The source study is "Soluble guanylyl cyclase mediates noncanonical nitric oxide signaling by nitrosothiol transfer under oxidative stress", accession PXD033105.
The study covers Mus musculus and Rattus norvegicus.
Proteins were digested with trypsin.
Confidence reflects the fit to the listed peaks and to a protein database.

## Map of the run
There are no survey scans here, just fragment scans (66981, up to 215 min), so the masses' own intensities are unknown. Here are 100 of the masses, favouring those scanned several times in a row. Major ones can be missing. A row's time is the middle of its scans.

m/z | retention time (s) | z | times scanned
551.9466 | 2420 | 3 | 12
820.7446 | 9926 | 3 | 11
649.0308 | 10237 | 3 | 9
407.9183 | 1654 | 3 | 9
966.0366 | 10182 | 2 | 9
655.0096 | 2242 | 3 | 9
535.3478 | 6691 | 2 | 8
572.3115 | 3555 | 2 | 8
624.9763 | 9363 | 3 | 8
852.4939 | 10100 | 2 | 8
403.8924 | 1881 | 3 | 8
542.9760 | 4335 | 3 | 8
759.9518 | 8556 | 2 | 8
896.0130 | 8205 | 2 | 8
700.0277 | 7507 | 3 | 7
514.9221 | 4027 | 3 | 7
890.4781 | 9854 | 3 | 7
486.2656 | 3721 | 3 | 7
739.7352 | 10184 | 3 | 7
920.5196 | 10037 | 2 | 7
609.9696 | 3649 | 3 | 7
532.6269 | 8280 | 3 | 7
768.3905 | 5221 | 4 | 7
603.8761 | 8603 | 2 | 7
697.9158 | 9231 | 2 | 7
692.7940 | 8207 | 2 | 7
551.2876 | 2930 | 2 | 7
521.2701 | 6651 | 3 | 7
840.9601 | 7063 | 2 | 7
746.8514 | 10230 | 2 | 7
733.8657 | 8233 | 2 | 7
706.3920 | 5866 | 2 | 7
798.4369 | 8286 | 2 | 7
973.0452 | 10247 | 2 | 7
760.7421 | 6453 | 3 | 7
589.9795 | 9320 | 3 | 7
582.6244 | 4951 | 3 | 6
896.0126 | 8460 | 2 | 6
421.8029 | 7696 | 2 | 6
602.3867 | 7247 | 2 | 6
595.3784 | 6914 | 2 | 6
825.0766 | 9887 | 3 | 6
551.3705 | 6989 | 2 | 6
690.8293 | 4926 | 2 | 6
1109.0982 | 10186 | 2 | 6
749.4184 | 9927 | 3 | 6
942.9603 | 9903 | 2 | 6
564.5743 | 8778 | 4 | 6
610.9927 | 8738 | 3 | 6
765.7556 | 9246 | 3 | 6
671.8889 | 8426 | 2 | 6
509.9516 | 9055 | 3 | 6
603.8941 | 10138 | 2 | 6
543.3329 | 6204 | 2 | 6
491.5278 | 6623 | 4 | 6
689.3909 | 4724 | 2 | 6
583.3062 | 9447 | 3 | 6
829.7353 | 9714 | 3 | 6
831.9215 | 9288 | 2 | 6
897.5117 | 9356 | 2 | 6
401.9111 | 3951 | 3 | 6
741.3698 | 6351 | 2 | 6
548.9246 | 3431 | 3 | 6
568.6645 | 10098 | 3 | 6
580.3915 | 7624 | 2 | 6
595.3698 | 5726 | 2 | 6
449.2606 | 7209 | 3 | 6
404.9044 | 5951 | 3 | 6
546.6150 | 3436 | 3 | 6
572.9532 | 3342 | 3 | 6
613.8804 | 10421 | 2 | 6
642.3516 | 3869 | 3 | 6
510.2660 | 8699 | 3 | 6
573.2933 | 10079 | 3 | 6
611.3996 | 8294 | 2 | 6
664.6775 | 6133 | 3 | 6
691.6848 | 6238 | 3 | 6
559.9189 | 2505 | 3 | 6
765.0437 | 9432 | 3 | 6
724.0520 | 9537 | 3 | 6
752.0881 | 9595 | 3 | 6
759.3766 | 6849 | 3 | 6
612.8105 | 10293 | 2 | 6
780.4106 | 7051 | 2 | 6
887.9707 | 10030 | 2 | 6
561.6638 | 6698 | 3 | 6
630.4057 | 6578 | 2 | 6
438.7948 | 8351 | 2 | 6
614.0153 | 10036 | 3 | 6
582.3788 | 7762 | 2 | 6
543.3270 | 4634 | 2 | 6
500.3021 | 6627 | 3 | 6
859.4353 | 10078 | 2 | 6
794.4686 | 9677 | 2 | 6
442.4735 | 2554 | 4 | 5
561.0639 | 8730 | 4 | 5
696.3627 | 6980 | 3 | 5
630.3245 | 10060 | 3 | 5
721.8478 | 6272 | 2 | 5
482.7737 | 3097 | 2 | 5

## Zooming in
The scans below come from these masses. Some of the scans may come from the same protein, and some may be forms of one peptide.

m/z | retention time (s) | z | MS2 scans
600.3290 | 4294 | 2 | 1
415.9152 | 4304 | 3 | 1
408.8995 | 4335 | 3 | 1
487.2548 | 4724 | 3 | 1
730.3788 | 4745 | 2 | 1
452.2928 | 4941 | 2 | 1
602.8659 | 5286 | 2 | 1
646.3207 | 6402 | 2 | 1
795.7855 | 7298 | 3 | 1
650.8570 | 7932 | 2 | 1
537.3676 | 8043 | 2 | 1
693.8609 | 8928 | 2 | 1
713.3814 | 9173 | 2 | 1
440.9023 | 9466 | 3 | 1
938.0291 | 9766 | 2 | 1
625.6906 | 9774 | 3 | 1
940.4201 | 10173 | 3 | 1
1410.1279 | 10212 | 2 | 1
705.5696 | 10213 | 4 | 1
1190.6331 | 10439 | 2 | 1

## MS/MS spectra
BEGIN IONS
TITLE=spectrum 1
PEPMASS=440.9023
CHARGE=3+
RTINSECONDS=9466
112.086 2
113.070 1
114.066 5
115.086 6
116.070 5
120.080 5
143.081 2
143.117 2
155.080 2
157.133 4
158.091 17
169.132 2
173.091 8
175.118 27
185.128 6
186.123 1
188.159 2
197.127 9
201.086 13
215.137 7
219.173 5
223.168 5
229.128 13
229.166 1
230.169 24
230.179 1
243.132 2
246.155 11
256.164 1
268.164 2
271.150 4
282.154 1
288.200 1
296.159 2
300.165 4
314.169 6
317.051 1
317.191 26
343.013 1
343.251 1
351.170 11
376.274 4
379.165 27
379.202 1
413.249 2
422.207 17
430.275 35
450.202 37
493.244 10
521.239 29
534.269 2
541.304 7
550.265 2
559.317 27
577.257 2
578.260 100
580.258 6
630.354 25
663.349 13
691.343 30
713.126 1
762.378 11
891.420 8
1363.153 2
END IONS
Peak annotations:
| m/z | ion |
|---|---|
| 175.118 | y1 |
| 246.155 | y2 |
| 317.191 | y3 |
| 430.275 | y4 |
| 559.317 | y5 |
| 630.354 | y6 |
| 379.165 | b1 |
| 450.202 | b2 |
| 521.239 | b3 |
| 578.260 | b4 |
| 691.343 | b5 |
| 762.378 | b6 |
| 891.420 | b7 |
| 158.091 | y1-NH3 |
| 229.128 | y2-NH3 |
| 300.165 | y3-NH3 |
| 413.249 | y4-NH3 |
| 541.304 | y5-H2O |
| 351.170 | a1 |
| 422.207 | a2 |
| 493.244 | a3 |
| 550.265 | a4 |
| 663.349 | a5 |
| 115.086 | internal-AA-CO |
| 143.081 | internal-AA |
| 157.133 | internal-LA-CO |
| 173.091 | internal-AE-CO |
| 185.128 | internal-LA |
| 201.086 | internal-AE |
| 215.137 | internal-EL-CO |
| 243.132 | internal-EL |
| 256.164 | internal-LAA |
| 296.159 | internal-LAE-H2O |
| 314.169 | internal-LAE |
| 112.086 | R-NH3 immonium |
| 230.169 | intact tag |
Assignment: (+229.16)-C(+45.99)AAGLAELAAR
Confidence in the match: 99%
Protein: COP9 signalosome complex subunit 1 (Gps1, P97834, Rattus norvegicus)

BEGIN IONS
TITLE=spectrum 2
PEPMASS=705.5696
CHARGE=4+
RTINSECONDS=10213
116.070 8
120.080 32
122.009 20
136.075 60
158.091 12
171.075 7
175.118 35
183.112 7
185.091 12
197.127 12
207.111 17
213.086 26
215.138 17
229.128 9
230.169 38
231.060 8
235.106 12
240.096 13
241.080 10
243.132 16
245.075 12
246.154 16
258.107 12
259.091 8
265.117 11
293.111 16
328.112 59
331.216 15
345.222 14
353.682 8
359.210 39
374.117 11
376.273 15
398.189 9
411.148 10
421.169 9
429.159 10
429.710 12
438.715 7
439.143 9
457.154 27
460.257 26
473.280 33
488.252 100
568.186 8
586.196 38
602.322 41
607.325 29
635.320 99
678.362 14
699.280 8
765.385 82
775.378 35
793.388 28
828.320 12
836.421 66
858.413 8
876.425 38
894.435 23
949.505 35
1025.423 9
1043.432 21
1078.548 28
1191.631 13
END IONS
Peak annotations:
| m/z | ion |
|---|---|
| 175.118 | y1 |
| 246.154 | y2 |
| 345.222 | y3 |
| 473.280 | y4 |
| 602.322 | y5 |
| 765.385 | y6 |
| 836.421 | y7 |
| 949.505 | y8 |
| 1078.548 | y9 |
| 1191.631 | y10 |
| 359.210 | b1 |
| 488.252 | b2 |
| 635.320 | b3 |
| 793.388 | b5 |
| 894.435 | b6 |
| 1043.432 | b7 |
| 158.091 | y1-NH3 |
| 229.128 | y2-NH3 |
| 775.378 | b5-H2O |
| 876.425 | b6-H2O |
| 1025.423 | b7-H2O |
| 331.216 | a1 |
| 460.257 | a2 |
| 607.325 | a3 |
| 185.091 | internal-PD-CO |
| 207.111 | internal-AY-CO |
| 213.086 | internal-PD |
| 215.138 | internal-EI-CO |
| 231.060 | internal-DD |
| 235.106 | internal-AY |
| 240.096 | internal-EQ-H2O |
| 241.080 | internal-EE-H2O |
| 243.132 | internal-EI |
| 245.075 | internal-DE |
| 258.107 | internal-EQ |
| 259.091 | internal-EE |
| 265.117 | internal-YE-CO |
| 293.111 | internal-YE |
| 328.112 | internal-PDD |
| 374.117 | internal-DEE |
| 421.169 | internal-YEQ |
| 457.154 | internal-PDDE |
| 586.196 | internal-PDDEE |
| 699.280 | internal-PDDEEI |
| 120.080 | F immonium |
| 136.075 | Y immonium |
| 230.169 | intact tag |
Assignment: (+229.16)-EEFASTC(+45.99)PDDEEIELAYEQVAR
Confidence in the match: 99%
Protein: Chloride intracellular channel protein 1 (Clic1, Q6MG61, Rattus norvegicus)

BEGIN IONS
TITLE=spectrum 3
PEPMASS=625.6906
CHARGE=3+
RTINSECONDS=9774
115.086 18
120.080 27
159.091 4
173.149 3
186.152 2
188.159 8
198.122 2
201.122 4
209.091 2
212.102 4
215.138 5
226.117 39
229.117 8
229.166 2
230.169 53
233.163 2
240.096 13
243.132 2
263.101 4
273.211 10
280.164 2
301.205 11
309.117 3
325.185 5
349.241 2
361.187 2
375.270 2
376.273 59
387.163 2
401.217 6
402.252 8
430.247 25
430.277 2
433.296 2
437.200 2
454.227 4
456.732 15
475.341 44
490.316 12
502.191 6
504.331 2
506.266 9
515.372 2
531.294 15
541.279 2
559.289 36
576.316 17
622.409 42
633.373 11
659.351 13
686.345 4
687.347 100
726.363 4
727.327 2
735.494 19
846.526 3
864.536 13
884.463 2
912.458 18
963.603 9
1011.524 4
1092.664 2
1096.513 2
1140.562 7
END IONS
Peak annotations:
| m/z | ion |
|---|---|
| 376.273 | y1 |
| 475.341 | y2 |
| 622.409 | y3 |
| 735.494 | y4 |
| 864.536 | y5 |
| 963.603 | y6 |
| 301.205 | b1 |
| 430.247 | b2 |
| 559.289 | b3 |
| 687.347 | b4 |
| 912.458 | b6 |
| 1011.524 | b7 |
| 1140.562 | b8 |
| 846.526 | y5-H2O |
| 541.279 | b3-H2O |
| 273.211 | a1 |
| 402.252 | a2 |
| 531.294 | a3 |
| 659.351 | a4 |
| 884.463 | a6 |
| 198.122 | internal-QP-CO |
| 201.122 | internal-VE-CO |
| 215.138 | internal-EL-CO |
| 226.117 | internal-QP |
| 229.117 | internal-VE |
| 243.132 | internal-EL |
| 325.185 | internal-PQV |
| 454.227 | internal-PQVE |
| 120.080 | F immonium |
| 230.169 | intact tag |
Assignment: (+229.16)-AEEQPQVELFVK(+229.16)
Confidence in the match: 99%
Protein: Chloride intracellular channel protein 1 (Clic1, Q6MG61, Rattus norvegicus)

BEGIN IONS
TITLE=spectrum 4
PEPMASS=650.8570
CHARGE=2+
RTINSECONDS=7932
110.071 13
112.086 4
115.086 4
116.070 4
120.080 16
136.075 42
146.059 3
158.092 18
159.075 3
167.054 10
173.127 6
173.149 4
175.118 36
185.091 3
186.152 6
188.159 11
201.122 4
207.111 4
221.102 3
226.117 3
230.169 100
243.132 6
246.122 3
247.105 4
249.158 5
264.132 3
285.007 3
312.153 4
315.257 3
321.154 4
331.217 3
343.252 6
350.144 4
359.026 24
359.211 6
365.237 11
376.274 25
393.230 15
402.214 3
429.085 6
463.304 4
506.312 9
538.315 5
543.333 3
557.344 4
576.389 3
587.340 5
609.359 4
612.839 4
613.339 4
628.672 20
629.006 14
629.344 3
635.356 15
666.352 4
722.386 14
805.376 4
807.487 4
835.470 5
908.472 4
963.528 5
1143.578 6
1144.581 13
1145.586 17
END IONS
Peak annotations:
| m/z | ion |
|---|---|
| 175.118 | y1 |
| 666.352 | y5 |
| 908.472 | y7 |
| 393.230 | b1 |
| 506.312 | b2 |
| 635.356 | b3 |
| 722.386 | b4 |
| 835.470 | b5 |
| 963.528 | b6 |
| 158.092 | y1-NH3 |
| 321.154 | y2-NH3 |
| 365.237 | a1 |
| 112.086 | R-NH3 immonium |
| 136.075 | Y immonium |
| 230.169 | intact tag |
Assignment: (+229.16)-YLESLQYR
Confidence in the match: 99%
Protein: E3 ubiquitin-protein ligase TRIM35 (Trim35, Q5RKG6, Rattus norvegicus)

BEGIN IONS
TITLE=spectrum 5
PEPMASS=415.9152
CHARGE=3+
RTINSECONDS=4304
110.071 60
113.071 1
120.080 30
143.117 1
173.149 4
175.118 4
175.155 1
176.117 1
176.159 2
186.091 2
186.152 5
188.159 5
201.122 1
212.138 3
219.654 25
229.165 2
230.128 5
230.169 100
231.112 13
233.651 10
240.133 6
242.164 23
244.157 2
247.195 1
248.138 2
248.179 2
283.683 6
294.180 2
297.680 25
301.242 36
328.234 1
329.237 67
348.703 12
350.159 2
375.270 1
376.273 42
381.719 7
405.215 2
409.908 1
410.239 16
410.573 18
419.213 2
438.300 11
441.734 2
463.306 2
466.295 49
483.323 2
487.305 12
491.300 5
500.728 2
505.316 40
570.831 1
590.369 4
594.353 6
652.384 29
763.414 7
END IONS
Peak annotations: none
Assignment: no reliable match

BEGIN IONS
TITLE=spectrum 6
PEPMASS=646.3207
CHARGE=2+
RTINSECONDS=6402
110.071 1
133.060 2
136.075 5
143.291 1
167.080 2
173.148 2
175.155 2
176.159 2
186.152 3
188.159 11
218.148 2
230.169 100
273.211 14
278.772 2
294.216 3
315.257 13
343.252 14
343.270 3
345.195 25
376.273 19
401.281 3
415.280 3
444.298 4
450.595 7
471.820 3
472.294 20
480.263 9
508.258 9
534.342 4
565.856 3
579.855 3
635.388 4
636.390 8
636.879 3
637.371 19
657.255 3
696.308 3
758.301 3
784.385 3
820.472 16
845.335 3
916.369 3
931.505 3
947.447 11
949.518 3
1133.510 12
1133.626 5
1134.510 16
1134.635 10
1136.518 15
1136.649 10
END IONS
Peak annotations:
| m/z | ion |
|---|---|
| 376.273 | y1 |
| 534.342 | y3 |
| 635.388 | y4 |
| 784.385 | y5 |
| 947.447 | y6 |
| 345.195 | b1 |
| 508.258 | b2 |
| 657.255 | b3 |
| 758.301 | b4 |
| 845.335 | b5 |
| 916.369 | b6 |
| 480.263 | a2 |
| 136.075 | Y immonium |
| 230.169 | intact tag |
Assignment: (+229.16)-DYC(+45.99)TSAK(+229.16)
Confidence in the match: 99%
Protein: COP9 signalosome complex subunit 1 (Gps1, P97834, Rattus norvegicus)

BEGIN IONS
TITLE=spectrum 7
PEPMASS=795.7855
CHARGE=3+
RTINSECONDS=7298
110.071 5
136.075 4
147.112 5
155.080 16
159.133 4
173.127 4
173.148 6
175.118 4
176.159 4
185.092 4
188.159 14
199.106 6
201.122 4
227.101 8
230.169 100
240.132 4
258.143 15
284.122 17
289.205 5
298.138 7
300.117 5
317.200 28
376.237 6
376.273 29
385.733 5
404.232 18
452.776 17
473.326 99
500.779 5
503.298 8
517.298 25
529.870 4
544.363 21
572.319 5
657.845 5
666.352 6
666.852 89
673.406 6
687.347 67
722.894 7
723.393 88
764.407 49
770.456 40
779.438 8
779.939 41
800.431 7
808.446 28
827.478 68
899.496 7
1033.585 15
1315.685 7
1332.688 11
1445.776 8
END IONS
Peak annotations:
| m/z | ion |
|---|---|
| 376.273 | y1 |
| 473.326 | y2 |
| 544.363 | y3 |
| 673.406 | y4 |
| 770.456 | y5 |
| 385.733 | y5^2 |
| 827.478 | y6 |
| 317.200 | b1 |
| 452.776 | b4^2 |
| 1033.585 | b5 |
| 517.298 | b5^2 |
| 1332.688 | b8 |
| 666.852 | b8^2 |
| 1445.776 | b9 |
| 723.393 | b9^2 |
| 779.939 | b10^2 |
| 808.446 | b11^2 |
| 657.845 | b8-H2O^2 |
| 289.205 | a1 |
| 155.080 | internal-GP |
| 185.092 | internal-PS |
| 199.106 | internal-EP-CO |
| 227.101 | internal-EP |
| 284.122 | internal-GPE |
| 298.138 | internal-PEA |
| 300.117 | internal-PSD |
| 230.169 | intact tag |
Assignment: (+229.16)-SK(+229.16)TEEPSDLIGPEAPK(+229.16)
Confidence in the match: 99%
Protein: NF-kappa-B-activating protein (Nkap, Q4V7C9, Rattus norvegicus)

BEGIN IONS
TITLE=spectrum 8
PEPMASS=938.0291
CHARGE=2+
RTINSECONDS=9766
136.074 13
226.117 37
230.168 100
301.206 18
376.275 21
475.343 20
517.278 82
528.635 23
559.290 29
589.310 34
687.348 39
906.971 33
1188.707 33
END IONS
The same neutral mass as scan 3, in a different charge state and at about the same time. Shared peaks include that scan's b1, b3, b4, y1 and y2.
Peak annotations:
| m/z | ion |
|---|---|
| 376.275 | y1 |
| 475.343 | y2 |
| 1188.707 | y8 |
| 301.206 | b1 |
| 559.290 | b3 |
| 687.348 | b4 |
| 230.168 | intact tag |
Assignment: (+229.16)-AEEQPQVELFVK(+229.16)
Confidence in the match: 90%
Protein: Chloride intracellular channel protein 1 (Clic1, Q6MG61, Rattus norvegicus)

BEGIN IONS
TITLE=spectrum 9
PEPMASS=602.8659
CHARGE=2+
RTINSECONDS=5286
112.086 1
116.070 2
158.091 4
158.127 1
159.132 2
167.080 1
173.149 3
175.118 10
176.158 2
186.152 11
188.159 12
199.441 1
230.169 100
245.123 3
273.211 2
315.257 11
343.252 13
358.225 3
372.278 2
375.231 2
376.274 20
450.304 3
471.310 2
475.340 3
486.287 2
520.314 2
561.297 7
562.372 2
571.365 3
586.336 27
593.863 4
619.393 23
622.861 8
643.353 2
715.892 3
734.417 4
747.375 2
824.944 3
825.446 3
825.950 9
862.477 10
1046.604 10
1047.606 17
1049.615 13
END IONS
Peak annotations:
| m/z | ion |
|---|---|
| 376.274 | y1 |
| 475.340 | y2 |
| 562.372 | y3 |
| 619.393 | y4 |
| 734.417 | y5 |
| 862.477 | y6 |
| 343.252 | b1 |
| 471.310 | b2 |
| 586.336 | b3 |
| 643.353 | b4 |
| 315.257 | a1 |
| 593.863 | parent-H2O^2 |
| 230.169 | intact tag |
Assignment: (+229.16)-LQDGSVK(+229.16)
Confidence in the match: 99%
Protein: Protein-L-isoaspartate(D-aspartate) O-methyltransferase (Pcmt1, P22062, Rattus norvegicus)

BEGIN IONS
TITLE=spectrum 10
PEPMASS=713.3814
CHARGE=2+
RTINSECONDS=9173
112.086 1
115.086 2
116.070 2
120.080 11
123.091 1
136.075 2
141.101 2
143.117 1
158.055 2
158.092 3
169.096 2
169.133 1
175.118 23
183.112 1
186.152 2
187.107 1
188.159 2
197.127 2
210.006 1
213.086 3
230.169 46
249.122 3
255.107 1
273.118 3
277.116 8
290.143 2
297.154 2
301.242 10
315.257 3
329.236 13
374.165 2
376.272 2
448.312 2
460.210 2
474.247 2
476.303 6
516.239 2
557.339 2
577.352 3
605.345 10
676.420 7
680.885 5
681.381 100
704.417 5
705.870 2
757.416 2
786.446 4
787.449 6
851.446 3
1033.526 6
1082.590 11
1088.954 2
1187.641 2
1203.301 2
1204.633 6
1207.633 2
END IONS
Peak annotations:
| m/z | ion |
|---|---|
| 175.118 | y1 |
| 290.143 | y2 |
| 329.236 | b1 |
| 476.303 | b2 |
| 605.345 | b3 |
| 704.417 | b4 |
| 851.446 | b5 |
| 158.092 | y1-NH3 |
| 273.118 | y2-NH3 |
| 374.165 | y3-NH3 |
| 757.416 | y7-CH4SO |
| 1033.526 | y9-CH4SO |
| 787.449 | b5-CH4SO |
| 1187.641 | b9-CH4SO |
| 301.242 | a1 |
| 448.312 | a2 |
| 577.352 | a3 |
| 676.420 | a4 |
| 681.381 | parent-CH4SO^2 |
| 112.086 | R-NH3 immonium |
| 120.080 | F immonium |
| 230.169 | intact tag |
Assignment: (+229.16)-VFEVM(+15.99)LATDR
Confidence in the match: 99%
Protein: Protein-L-isoaspartate(D-aspartate) O-methyltransferase (Pcmt1, P22062, Rattus norvegicus)

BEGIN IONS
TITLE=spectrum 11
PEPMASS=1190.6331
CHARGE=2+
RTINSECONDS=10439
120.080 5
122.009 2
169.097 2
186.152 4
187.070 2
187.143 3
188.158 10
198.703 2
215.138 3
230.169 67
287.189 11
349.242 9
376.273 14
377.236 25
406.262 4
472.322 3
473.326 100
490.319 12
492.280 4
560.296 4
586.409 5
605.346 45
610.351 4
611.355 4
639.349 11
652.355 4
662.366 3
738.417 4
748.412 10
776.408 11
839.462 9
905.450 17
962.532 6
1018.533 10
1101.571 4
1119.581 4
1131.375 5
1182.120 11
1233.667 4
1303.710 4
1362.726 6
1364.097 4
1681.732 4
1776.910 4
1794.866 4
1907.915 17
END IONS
Peak annotations:
| m/z | ion |
|---|---|
| 376.273 | y1 |
| 473.326 | y2 |
| 586.409 | y3 |
| 962.532 | y6 |
| 1362.726 | y10 |
| 377.236 | b1 |
| 490.319 | b2 |
| 605.346 | b3 |
| 662.366 | b4 |
| 776.408 | b5 |
| 905.450 | b6 |
| 1018.533 | b7 |
| 1119.581 | b8 |
| 1303.710 | b10 |
| 1907.915 | b15 |
| 1101.571 | b8-H2O |
| 349.242 | a1 |
| 748.412 | a5 |
| 1182.120 | parent-NH3^2 |
| 187.070 | internal-AD |
| 187.143 | internal-LT-CO |
| 215.138 | internal-LT |
| 120.080 | F immonium |
| 230.169 | intact tag |
Assignment: (+229.16)-FLDGNELTLADC(+45.99)NLLPK(+229.16)
Confidence in the match: 99%
Protein: Chloride intracellular channel protein 1 (Clic1, Q6MG61, Rattus norvegicus)

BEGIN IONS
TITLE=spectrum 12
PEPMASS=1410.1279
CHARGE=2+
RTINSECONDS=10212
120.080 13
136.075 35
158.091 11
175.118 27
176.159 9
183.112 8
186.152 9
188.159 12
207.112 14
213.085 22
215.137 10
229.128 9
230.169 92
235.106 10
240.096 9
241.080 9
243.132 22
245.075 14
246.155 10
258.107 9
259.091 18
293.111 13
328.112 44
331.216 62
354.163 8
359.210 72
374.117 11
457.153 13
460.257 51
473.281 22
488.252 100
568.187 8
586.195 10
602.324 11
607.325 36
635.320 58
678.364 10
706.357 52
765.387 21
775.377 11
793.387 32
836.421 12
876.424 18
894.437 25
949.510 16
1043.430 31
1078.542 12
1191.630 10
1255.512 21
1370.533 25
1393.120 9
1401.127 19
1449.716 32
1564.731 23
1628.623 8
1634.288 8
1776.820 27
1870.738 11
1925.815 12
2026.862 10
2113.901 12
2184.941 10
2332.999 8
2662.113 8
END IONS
The same neutral mass as scan 2, at another charge and at about the same time. Recurring here: that scan's y2, y4, y5, y6, y7, y8, y9 and y10.
Peak annotations:
| m/z | ion |
|---|---|
| 175.118 | y1 |
| 246.155 | y2 |
| 473.281 | y4 |
| 602.324 | y5 |
| 765.387 | y6 |
| 836.421 | y7 |
| 949.510 | y8 |
| 1078.542 | y9 |
| 1191.630 | y10 |
| 1449.716 | y12 |
| 1564.731 | y13 |
| 1776.820 | y15 |
| 1925.815 | y16 |
| 2026.862 | y17 |
| 2113.901 | y18 |
| 2184.941 | y19 |
| 359.210 | b1 |
| 488.252 | b2 |
| 635.320 | b3 |
| 706.357 | b4 |
| 793.387 | b5 |
| 894.437 | b6 |
| 1043.430 | b7 |
| 1255.512 | b9 |
| 1370.533 | b10 |
| 1628.623 | b12 |
| 1870.738 | b14 |
| 158.091 | y1-NH3 |
| 229.128 | y2-NH3 |
| 775.377 | b5-H2O |
| 876.424 | b6-H2O |
| 331.216 | a1 |
| 460.257 | a2 |
| 607.325 | a3 |
| 678.364 | a4 |
| 1401.127 | parent-H2O^2 |
| 207.112 | internal-AY-CO |
| 213.085 | internal-PD |
| 215.137 | internal-EI-CO |
| 235.106 | internal-AY |
| 240.096 | internal-EQ-H2O |
| 241.080 | internal-EE-H2O |
| 243.132 | internal-EI |
| 245.075 | internal-DE |
| 258.107 | internal-EQ |
| 259.091 | internal-EE |
| 293.111 | internal-YE |
| 328.112 | internal-PDD |
| 374.117 | internal-DEE |
| 457.153 | internal-PDDE |
| 586.195 | internal-PDDEE |
| 120.080 | F immonium |
| 136.075 | Y immonium |
| 230.169 | intact tag |
Assignment: (+229.16)-EEFASTC(+45.99)PDDEEIELAYEQVAR
Confidence in the match: 99%
Protein: Chloride intracellular channel protein 1 (Clic1, Q6MG61, Rattus norvegicus)

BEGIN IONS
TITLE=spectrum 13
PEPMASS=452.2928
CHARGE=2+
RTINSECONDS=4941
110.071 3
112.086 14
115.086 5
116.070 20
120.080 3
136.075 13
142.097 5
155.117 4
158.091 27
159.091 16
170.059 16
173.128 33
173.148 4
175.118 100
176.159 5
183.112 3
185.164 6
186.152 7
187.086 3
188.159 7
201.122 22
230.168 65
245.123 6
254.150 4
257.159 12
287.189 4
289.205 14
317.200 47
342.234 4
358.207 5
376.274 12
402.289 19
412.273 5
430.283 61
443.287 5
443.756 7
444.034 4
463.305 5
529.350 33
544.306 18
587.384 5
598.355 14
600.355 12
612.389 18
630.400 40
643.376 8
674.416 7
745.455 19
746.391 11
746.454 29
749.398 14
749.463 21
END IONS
Peak annotations: none
Assignment: unassigned

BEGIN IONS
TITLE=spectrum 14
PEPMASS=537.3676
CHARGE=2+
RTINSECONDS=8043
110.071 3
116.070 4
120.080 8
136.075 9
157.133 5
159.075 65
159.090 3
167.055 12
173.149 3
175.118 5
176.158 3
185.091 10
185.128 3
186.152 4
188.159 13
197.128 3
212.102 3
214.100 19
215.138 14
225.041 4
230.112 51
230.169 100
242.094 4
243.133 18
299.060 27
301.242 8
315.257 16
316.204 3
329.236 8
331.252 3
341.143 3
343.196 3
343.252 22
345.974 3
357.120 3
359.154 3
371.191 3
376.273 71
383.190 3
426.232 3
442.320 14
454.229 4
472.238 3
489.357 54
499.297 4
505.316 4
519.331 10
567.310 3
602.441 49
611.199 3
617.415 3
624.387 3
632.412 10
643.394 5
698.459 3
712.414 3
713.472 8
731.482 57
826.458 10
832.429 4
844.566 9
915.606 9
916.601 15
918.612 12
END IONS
Peak annotations: none
Assignment: none found

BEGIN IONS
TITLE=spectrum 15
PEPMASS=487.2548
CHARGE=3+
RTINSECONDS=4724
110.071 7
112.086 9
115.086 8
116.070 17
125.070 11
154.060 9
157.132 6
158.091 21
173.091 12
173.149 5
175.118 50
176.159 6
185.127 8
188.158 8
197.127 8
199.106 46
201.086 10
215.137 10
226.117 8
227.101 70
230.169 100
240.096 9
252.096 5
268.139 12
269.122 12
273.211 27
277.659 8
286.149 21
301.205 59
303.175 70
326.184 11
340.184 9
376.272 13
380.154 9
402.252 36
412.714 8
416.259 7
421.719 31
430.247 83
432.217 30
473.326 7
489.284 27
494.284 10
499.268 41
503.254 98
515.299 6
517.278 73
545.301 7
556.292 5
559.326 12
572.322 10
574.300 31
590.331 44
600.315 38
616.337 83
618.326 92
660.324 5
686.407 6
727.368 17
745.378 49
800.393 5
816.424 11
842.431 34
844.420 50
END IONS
Peak annotations:
| m/z | ion |
|---|---|
| 175.118 | y1 |
| 303.175 | y2 |
| 432.217 | y3 |
| 503.254 | y4 |
| 616.337 | y5 |
| 745.378 | y6 |
| 842.431 | y7 |
| 421.719 | y7^2 |
| 301.205 | b1 |
| 430.247 | b2 |
| 517.278 | b3 |
| 618.326 | b4 |
| 844.420 | b6 |
| 158.091 | y1-NH3 |
| 286.149 | y2-NH3 |
| 727.368 | y6-H2O |
| 412.714 | y7-H2O^2 |
| 499.268 | b3-H2O |
| 600.315 | b4-H2O |
| 273.211 | a1 |
| 402.252 | a2 |
| 489.284 | a3 |
| 590.331 | a4 |
| 816.424 | a6 |
| 157.132 | internal-IA-CO |
| 173.091 | internal-AE-CO |
| 185.127 | internal-IA |
| 199.106 | internal-TP |
| 201.086 | internal-AE |
| 227.101 | internal-PE |
| 340.184 | internal-PEI |
| 112.086 | R-NH3 immonium |
| 230.169 | intact tag |
Assignment: (+229.16)-AESTPEIAEQR
Confidence in the match: 99%
Protein: COP9 signalosome complex subunit 1 (Gps1, P97834, Rattus norvegicus)

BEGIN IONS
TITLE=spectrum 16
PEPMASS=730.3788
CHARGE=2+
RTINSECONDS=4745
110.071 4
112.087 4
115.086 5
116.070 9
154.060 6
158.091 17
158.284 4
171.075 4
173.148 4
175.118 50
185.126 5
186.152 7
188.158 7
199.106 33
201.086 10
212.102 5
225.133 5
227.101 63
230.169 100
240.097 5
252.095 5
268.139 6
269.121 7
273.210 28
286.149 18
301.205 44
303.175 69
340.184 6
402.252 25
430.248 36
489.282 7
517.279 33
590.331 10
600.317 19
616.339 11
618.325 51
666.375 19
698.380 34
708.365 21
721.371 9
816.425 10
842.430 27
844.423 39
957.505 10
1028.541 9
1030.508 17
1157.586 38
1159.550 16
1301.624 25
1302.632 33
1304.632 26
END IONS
Same neutral mass as scan 15, at another charge and at about the same time. Recurring here: scan 15's b2, b3, b4, b6, y1, y2, y5 and y7.
Peak annotations:
| m/z | ion |
|---|---|
| 175.118 | y1 |
| 303.175 | y2 |
| 616.339 | y5 |
| 842.430 | y7 |
| 1030.508 | y9 |
| 1159.550 | y10 |
| 301.205 | b1 |
| 430.248 | b2 |
| 517.279 | b3 |
| 618.325 | b4 |
| 844.423 | b6 |
| 957.505 | b7 |
| 1028.541 | b8 |
| 1157.586 | b9 |
| 158.091 | y1-NH3 |
| 286.149 | y2-NH3 |
| 600.317 | b4-H2O |
| 273.210 | a1 |
| 402.252 | a2 |
| 489.282 | a3 |
| 590.331 | a4 |
| 816.425 | a6 |
| 721.371 | parent-H2O^2 |
| 185.126 | internal-IA |
| 199.106 | internal-TP |
| 201.086 | internal-AE |
| 227.101 | internal-PE |
| 340.184 | internal-PEI |
| 112.087 | R-NH3 immonium |
| 230.169 | intact tag |
Assignment: (+229.16)-AESTPEIAEQR
Confidence in the match: 99%
Protein: COP9 signalosome complex subunit 1 (Gps1, P97834, Rattus norvegicus)

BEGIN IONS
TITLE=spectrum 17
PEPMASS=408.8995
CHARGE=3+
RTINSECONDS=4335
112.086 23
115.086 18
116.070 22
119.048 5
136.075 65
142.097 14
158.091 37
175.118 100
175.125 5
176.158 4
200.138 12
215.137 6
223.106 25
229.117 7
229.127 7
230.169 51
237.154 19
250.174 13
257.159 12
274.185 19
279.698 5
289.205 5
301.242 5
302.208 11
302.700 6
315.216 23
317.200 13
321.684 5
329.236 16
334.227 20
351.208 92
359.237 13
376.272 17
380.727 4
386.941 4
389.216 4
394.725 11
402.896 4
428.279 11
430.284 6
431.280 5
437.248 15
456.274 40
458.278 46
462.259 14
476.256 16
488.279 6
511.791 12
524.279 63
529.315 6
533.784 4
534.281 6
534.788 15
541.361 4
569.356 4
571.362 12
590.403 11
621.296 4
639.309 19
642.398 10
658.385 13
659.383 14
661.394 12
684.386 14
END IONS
Peak annotations:
| m/z | ion |
|---|---|
| 175.118 | y1 |
| 274.185 | y2 |
| 437.248 | y3 |
| 524.279 | y4 |
| 639.309 | y5 |
| 317.200 | b1 |
| 237.154 | b2^2 |
| 351.208 | b4^2 |
| 394.725 | b5^2 |
| 476.256 | b6^2 |
| 158.091 | y1-NH3 |
| 257.159 | y2-NH3 |
| 621.296 | y5-H2O |
| 456.274 | b2-NH3 |
| 569.356 | b3-NH3 |
| 684.386 | b4-NH3 |
| 289.205 | a1 |
| 402.896 | parent-H2O^3 |
| 229.117 | internal-LD |
| 112.086 | R-NH3 immonium |
| 136.075 | Y immonium |
| 230.169 | intact tag |
Assignment: (+229.16)-SRLDSYVR
Confidence in the match: 99%
Protein: Trafficking protein particle complex subunit 1 (Trappc1, Q2KMM2, Rattus norvegicus)

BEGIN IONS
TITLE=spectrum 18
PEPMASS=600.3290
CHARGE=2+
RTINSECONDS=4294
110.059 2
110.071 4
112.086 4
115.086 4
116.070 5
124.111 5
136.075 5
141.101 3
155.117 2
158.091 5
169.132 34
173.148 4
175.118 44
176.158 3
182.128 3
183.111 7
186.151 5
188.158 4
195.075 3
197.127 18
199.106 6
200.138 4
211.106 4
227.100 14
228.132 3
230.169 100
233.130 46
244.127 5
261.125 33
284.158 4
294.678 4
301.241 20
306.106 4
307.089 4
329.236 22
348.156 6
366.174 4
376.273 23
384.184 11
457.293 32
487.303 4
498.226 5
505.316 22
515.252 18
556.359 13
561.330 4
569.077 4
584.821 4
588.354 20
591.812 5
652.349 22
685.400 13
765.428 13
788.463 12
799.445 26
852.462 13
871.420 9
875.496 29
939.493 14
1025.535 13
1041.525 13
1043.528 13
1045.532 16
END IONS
Peak annotations:
| m/z | ion |
|---|---|
| 175.118 | y1 |
| 515.252 | y4 |
| 871.420 | y7 |
| 329.236 | b1 |
| 457.293 | b2 |
| 556.359 | b3 |
| 685.400 | b4 |
| 799.445 | b5 |
| 1025.535 | b7 |
| 158.091 | y1-NH3 |
| 384.184 | y3-NH3 |
| 498.226 | y4-NH3 |
| 301.241 | a1 |
| 591.812 | parent-NH3^2 |
| 112.086 | R-NH3 immonium |
| 230.169 | intact tag |
Assignment: (+229.16)-VQVENPER
Confidence in the match: 99%
Protein: E3 ubiquitin-protein ligase TRIM35 (Trim35, Q5RKG6, Rattus norvegicus)

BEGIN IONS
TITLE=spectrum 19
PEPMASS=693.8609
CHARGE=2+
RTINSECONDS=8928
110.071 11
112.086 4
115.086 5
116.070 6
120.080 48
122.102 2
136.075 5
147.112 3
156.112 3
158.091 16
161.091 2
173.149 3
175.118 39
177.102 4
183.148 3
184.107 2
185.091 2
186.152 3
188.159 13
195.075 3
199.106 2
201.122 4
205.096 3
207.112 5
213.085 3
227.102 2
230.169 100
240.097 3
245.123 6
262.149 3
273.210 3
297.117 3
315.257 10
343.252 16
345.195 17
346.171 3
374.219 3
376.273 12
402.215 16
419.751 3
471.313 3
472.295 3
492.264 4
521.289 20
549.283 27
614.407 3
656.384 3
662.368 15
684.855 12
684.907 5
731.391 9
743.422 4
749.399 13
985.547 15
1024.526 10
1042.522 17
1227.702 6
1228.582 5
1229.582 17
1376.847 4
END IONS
Peak annotations:
| m/z | ion |
|---|---|
| 175.118 | y1 |
| 262.149 | y2 |
| 1042.522 | y9 |
| 345.195 | b1 |
| 402.215 | b2 |
| 549.283 | b3 |
| 662.368 | b4 |
| 749.399 | b5 |
| 1024.526 | b7 |
| 158.091 | y1-NH3 |
| 245.123 | y2-NH3 |
| 346.171 | y3-NH3 |
| 731.391 | b5-H2O |
| 374.219 | a2 |
| 521.289 | a3 |
| 684.855 | parent-H2O^2 |
| 177.102 | internal-GF-CO |
| 201.122 | internal-LS |
| 205.096 | internal-GF |
| 112.086 | R-NH3 immonium |
| 120.080 | F immonium |
| 230.169 | intact tag |
Assignment: (+229.16)-DGFLSFQTSR
Confidence in the match: 99%
Protein: Trafficking protein particle complex subunit 1 (Trappc1, Q2KMM2, Rattus norvegicus)

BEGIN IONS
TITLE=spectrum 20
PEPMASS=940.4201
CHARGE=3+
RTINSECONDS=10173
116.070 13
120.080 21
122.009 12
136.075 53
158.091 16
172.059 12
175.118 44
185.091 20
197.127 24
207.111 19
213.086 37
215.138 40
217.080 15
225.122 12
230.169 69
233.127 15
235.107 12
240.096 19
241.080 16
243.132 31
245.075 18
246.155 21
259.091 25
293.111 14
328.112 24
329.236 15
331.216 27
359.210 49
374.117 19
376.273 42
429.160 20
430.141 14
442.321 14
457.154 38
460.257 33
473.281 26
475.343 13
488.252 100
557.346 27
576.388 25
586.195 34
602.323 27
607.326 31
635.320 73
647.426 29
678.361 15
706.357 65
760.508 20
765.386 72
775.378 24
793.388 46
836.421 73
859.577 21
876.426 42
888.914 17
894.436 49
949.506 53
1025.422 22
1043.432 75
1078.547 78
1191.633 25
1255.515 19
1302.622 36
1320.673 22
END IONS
The same neutral mass as scan 12, at another charge. Shared peaks include scan 12's y2, y4, y5, y6, y7, y8, y9 and y10.
Peak annotations:
| m/z | ion |
|---|---|
| 175.118 | y1 |
| 246.155 | y2 |
| 473.281 | y4 |
| 602.323 | y5 |
| 765.386 | y6 |
| 836.421 | y7 |
| 949.506 | y8 |
| 1078.547 | y9 |
| 1191.633 | y10 |
| 1320.673 | y11 |
| 888.914 | y15^2 |
| 359.210 | b1 |
| 488.252 | b2 |
| 635.320 | b3 |
| 706.357 | b4 |
| 793.388 | b5 |
| 894.436 | b6 |
| 1043.432 | b7 |
| 1255.515 | b9 |
| 158.091 | y1-NH3 |
| 775.378 | b5-H2O |
| 876.426 | b6-H2O |
| 1025.422 | b7-H2O |
| 331.216 | a1 |
| 460.257 | a2 |
| 607.326 | a3 |
| 678.361 | a4 |
| 185.091 | internal-PD-CO |
| 207.111 | internal-AY-CO |
| 213.086 | internal-PD |
| 215.138 | internal-EI-CO |
| 217.080 | internal-DE-CO |
| 225.122 | internal-EI-H2O |
| 235.107 | internal-AY |
| 241.080 | internal-EE-H2O |
| 243.132 | internal-EI |
| 245.075 | internal-DE |
| 259.091 | internal-EE |
| 293.111 | internal-YE |
| 328.112 | internal-PDD |
| 374.117 | internal-DEE |
| 457.154 | internal-PDDE |
| 586.195 | internal-PDDEE |
| 120.080 | F immonium |
| 136.075 | Y immonium |
| 230.169 | intact tag |
Assignment: (+229.16)-EEFASTC(+45.99)PDDEEIELAYEQVAR
Confidence in the match: 99%
Protein: Chloride intracellular channel protein 1 (Clic1, Q6MG61, Rattus norvegicus)

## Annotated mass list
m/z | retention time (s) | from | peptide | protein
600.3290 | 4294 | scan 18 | (+229.16)-VQVENPER | Trim35
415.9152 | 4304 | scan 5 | unassigned | -
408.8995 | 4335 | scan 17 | (+229.16)-SRLDSYVR | Trappc1
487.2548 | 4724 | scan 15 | (+229.16)-AESTPEIAEQR | Gps1
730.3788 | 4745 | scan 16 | (+229.16)-AESTPEIAEQR | Gps1
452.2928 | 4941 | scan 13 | unassigned | -
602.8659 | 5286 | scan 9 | (+229.16)-LQDGSVK(+229.16) | Pcmt1
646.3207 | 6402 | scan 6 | (+229.16)-DYC(+45.99)TSAK(+229.16) | Gps1
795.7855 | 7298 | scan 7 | (+229.16)-SK(+229.16)TEEPSDLIGPEAPK(+229.16) | Nkap
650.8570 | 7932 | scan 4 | (+229.16)-YLESLQYR | Trim35
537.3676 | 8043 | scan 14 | unassigned | -
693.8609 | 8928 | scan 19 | (+229.16)-DGFLSFQTSR | Trappc1
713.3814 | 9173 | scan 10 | (+229.16)-VFEVM(+15.99)LATDR | Pcmt1
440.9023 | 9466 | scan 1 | (+229.16)-C(+45.99)AAGLAELAAR | Gps1
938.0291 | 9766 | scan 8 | (+229.16)-AEEQPQVELFVK(+229.16) | Clic1
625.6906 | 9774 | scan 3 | (+229.16)-AEEQPQVELFVK(+229.16) | Clic1
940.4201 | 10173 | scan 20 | (+229.16)-EEFASTC(+45.99)PDDEEIELAYEQVAR | Clic1
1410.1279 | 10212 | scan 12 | (+229.16)-EEFASTC(+45.99)PDDEEIELAYEQVAR | Clic1
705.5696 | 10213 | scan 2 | (+229.16)-EEFASTC(+45.99)PDDEEIELAYEQVAR | Clic1
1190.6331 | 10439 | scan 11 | (+229.16)-FLDGNELTLADC(+45.99)NLLPK(+229.16) | Clic1

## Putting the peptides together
- Scans 1, 6, 15 and 16: 3 peptides of COP9 signalosome complex subunit 1 (Gps1, P97834, Rattus norvegicus). These scans cover residues 170-176, 205-215 and 231-241 of its 471 residues.
- Scans 2, 3, 8, 11, 12 and 20: 3 peptides of Chloride intracellular channel protein 1 (Clic1, Q6MG61, Rattus norvegicus). These scans cover residues 2-13, 167-183 and 217-238 of its 241 residues.
- Scans 4 and 18: 2 peptides of E3 ubiquitin-protein ligase TRIM35 (Trim35, Q5RKG6, Rattus norvegicus). These scans cover residues 283-290 and 331-338 of its 501 residues.
- Scans 9 and 10: 2 peptides of Protein-L-isoaspartate(D-aspartate) O-methyltransferase (Pcmt1, P22062, Rattus norvegicus). These scans cover residues 28-37 and 198-204 of its 227 residues.
- Scans 17 and 19: 2 peptides of Trafficking protein particle complex subunit 1 (Trappc1, Q2KMM2, Rattus norvegicus). These scans cover residues 59-68 and 128-135 of its 145 residues.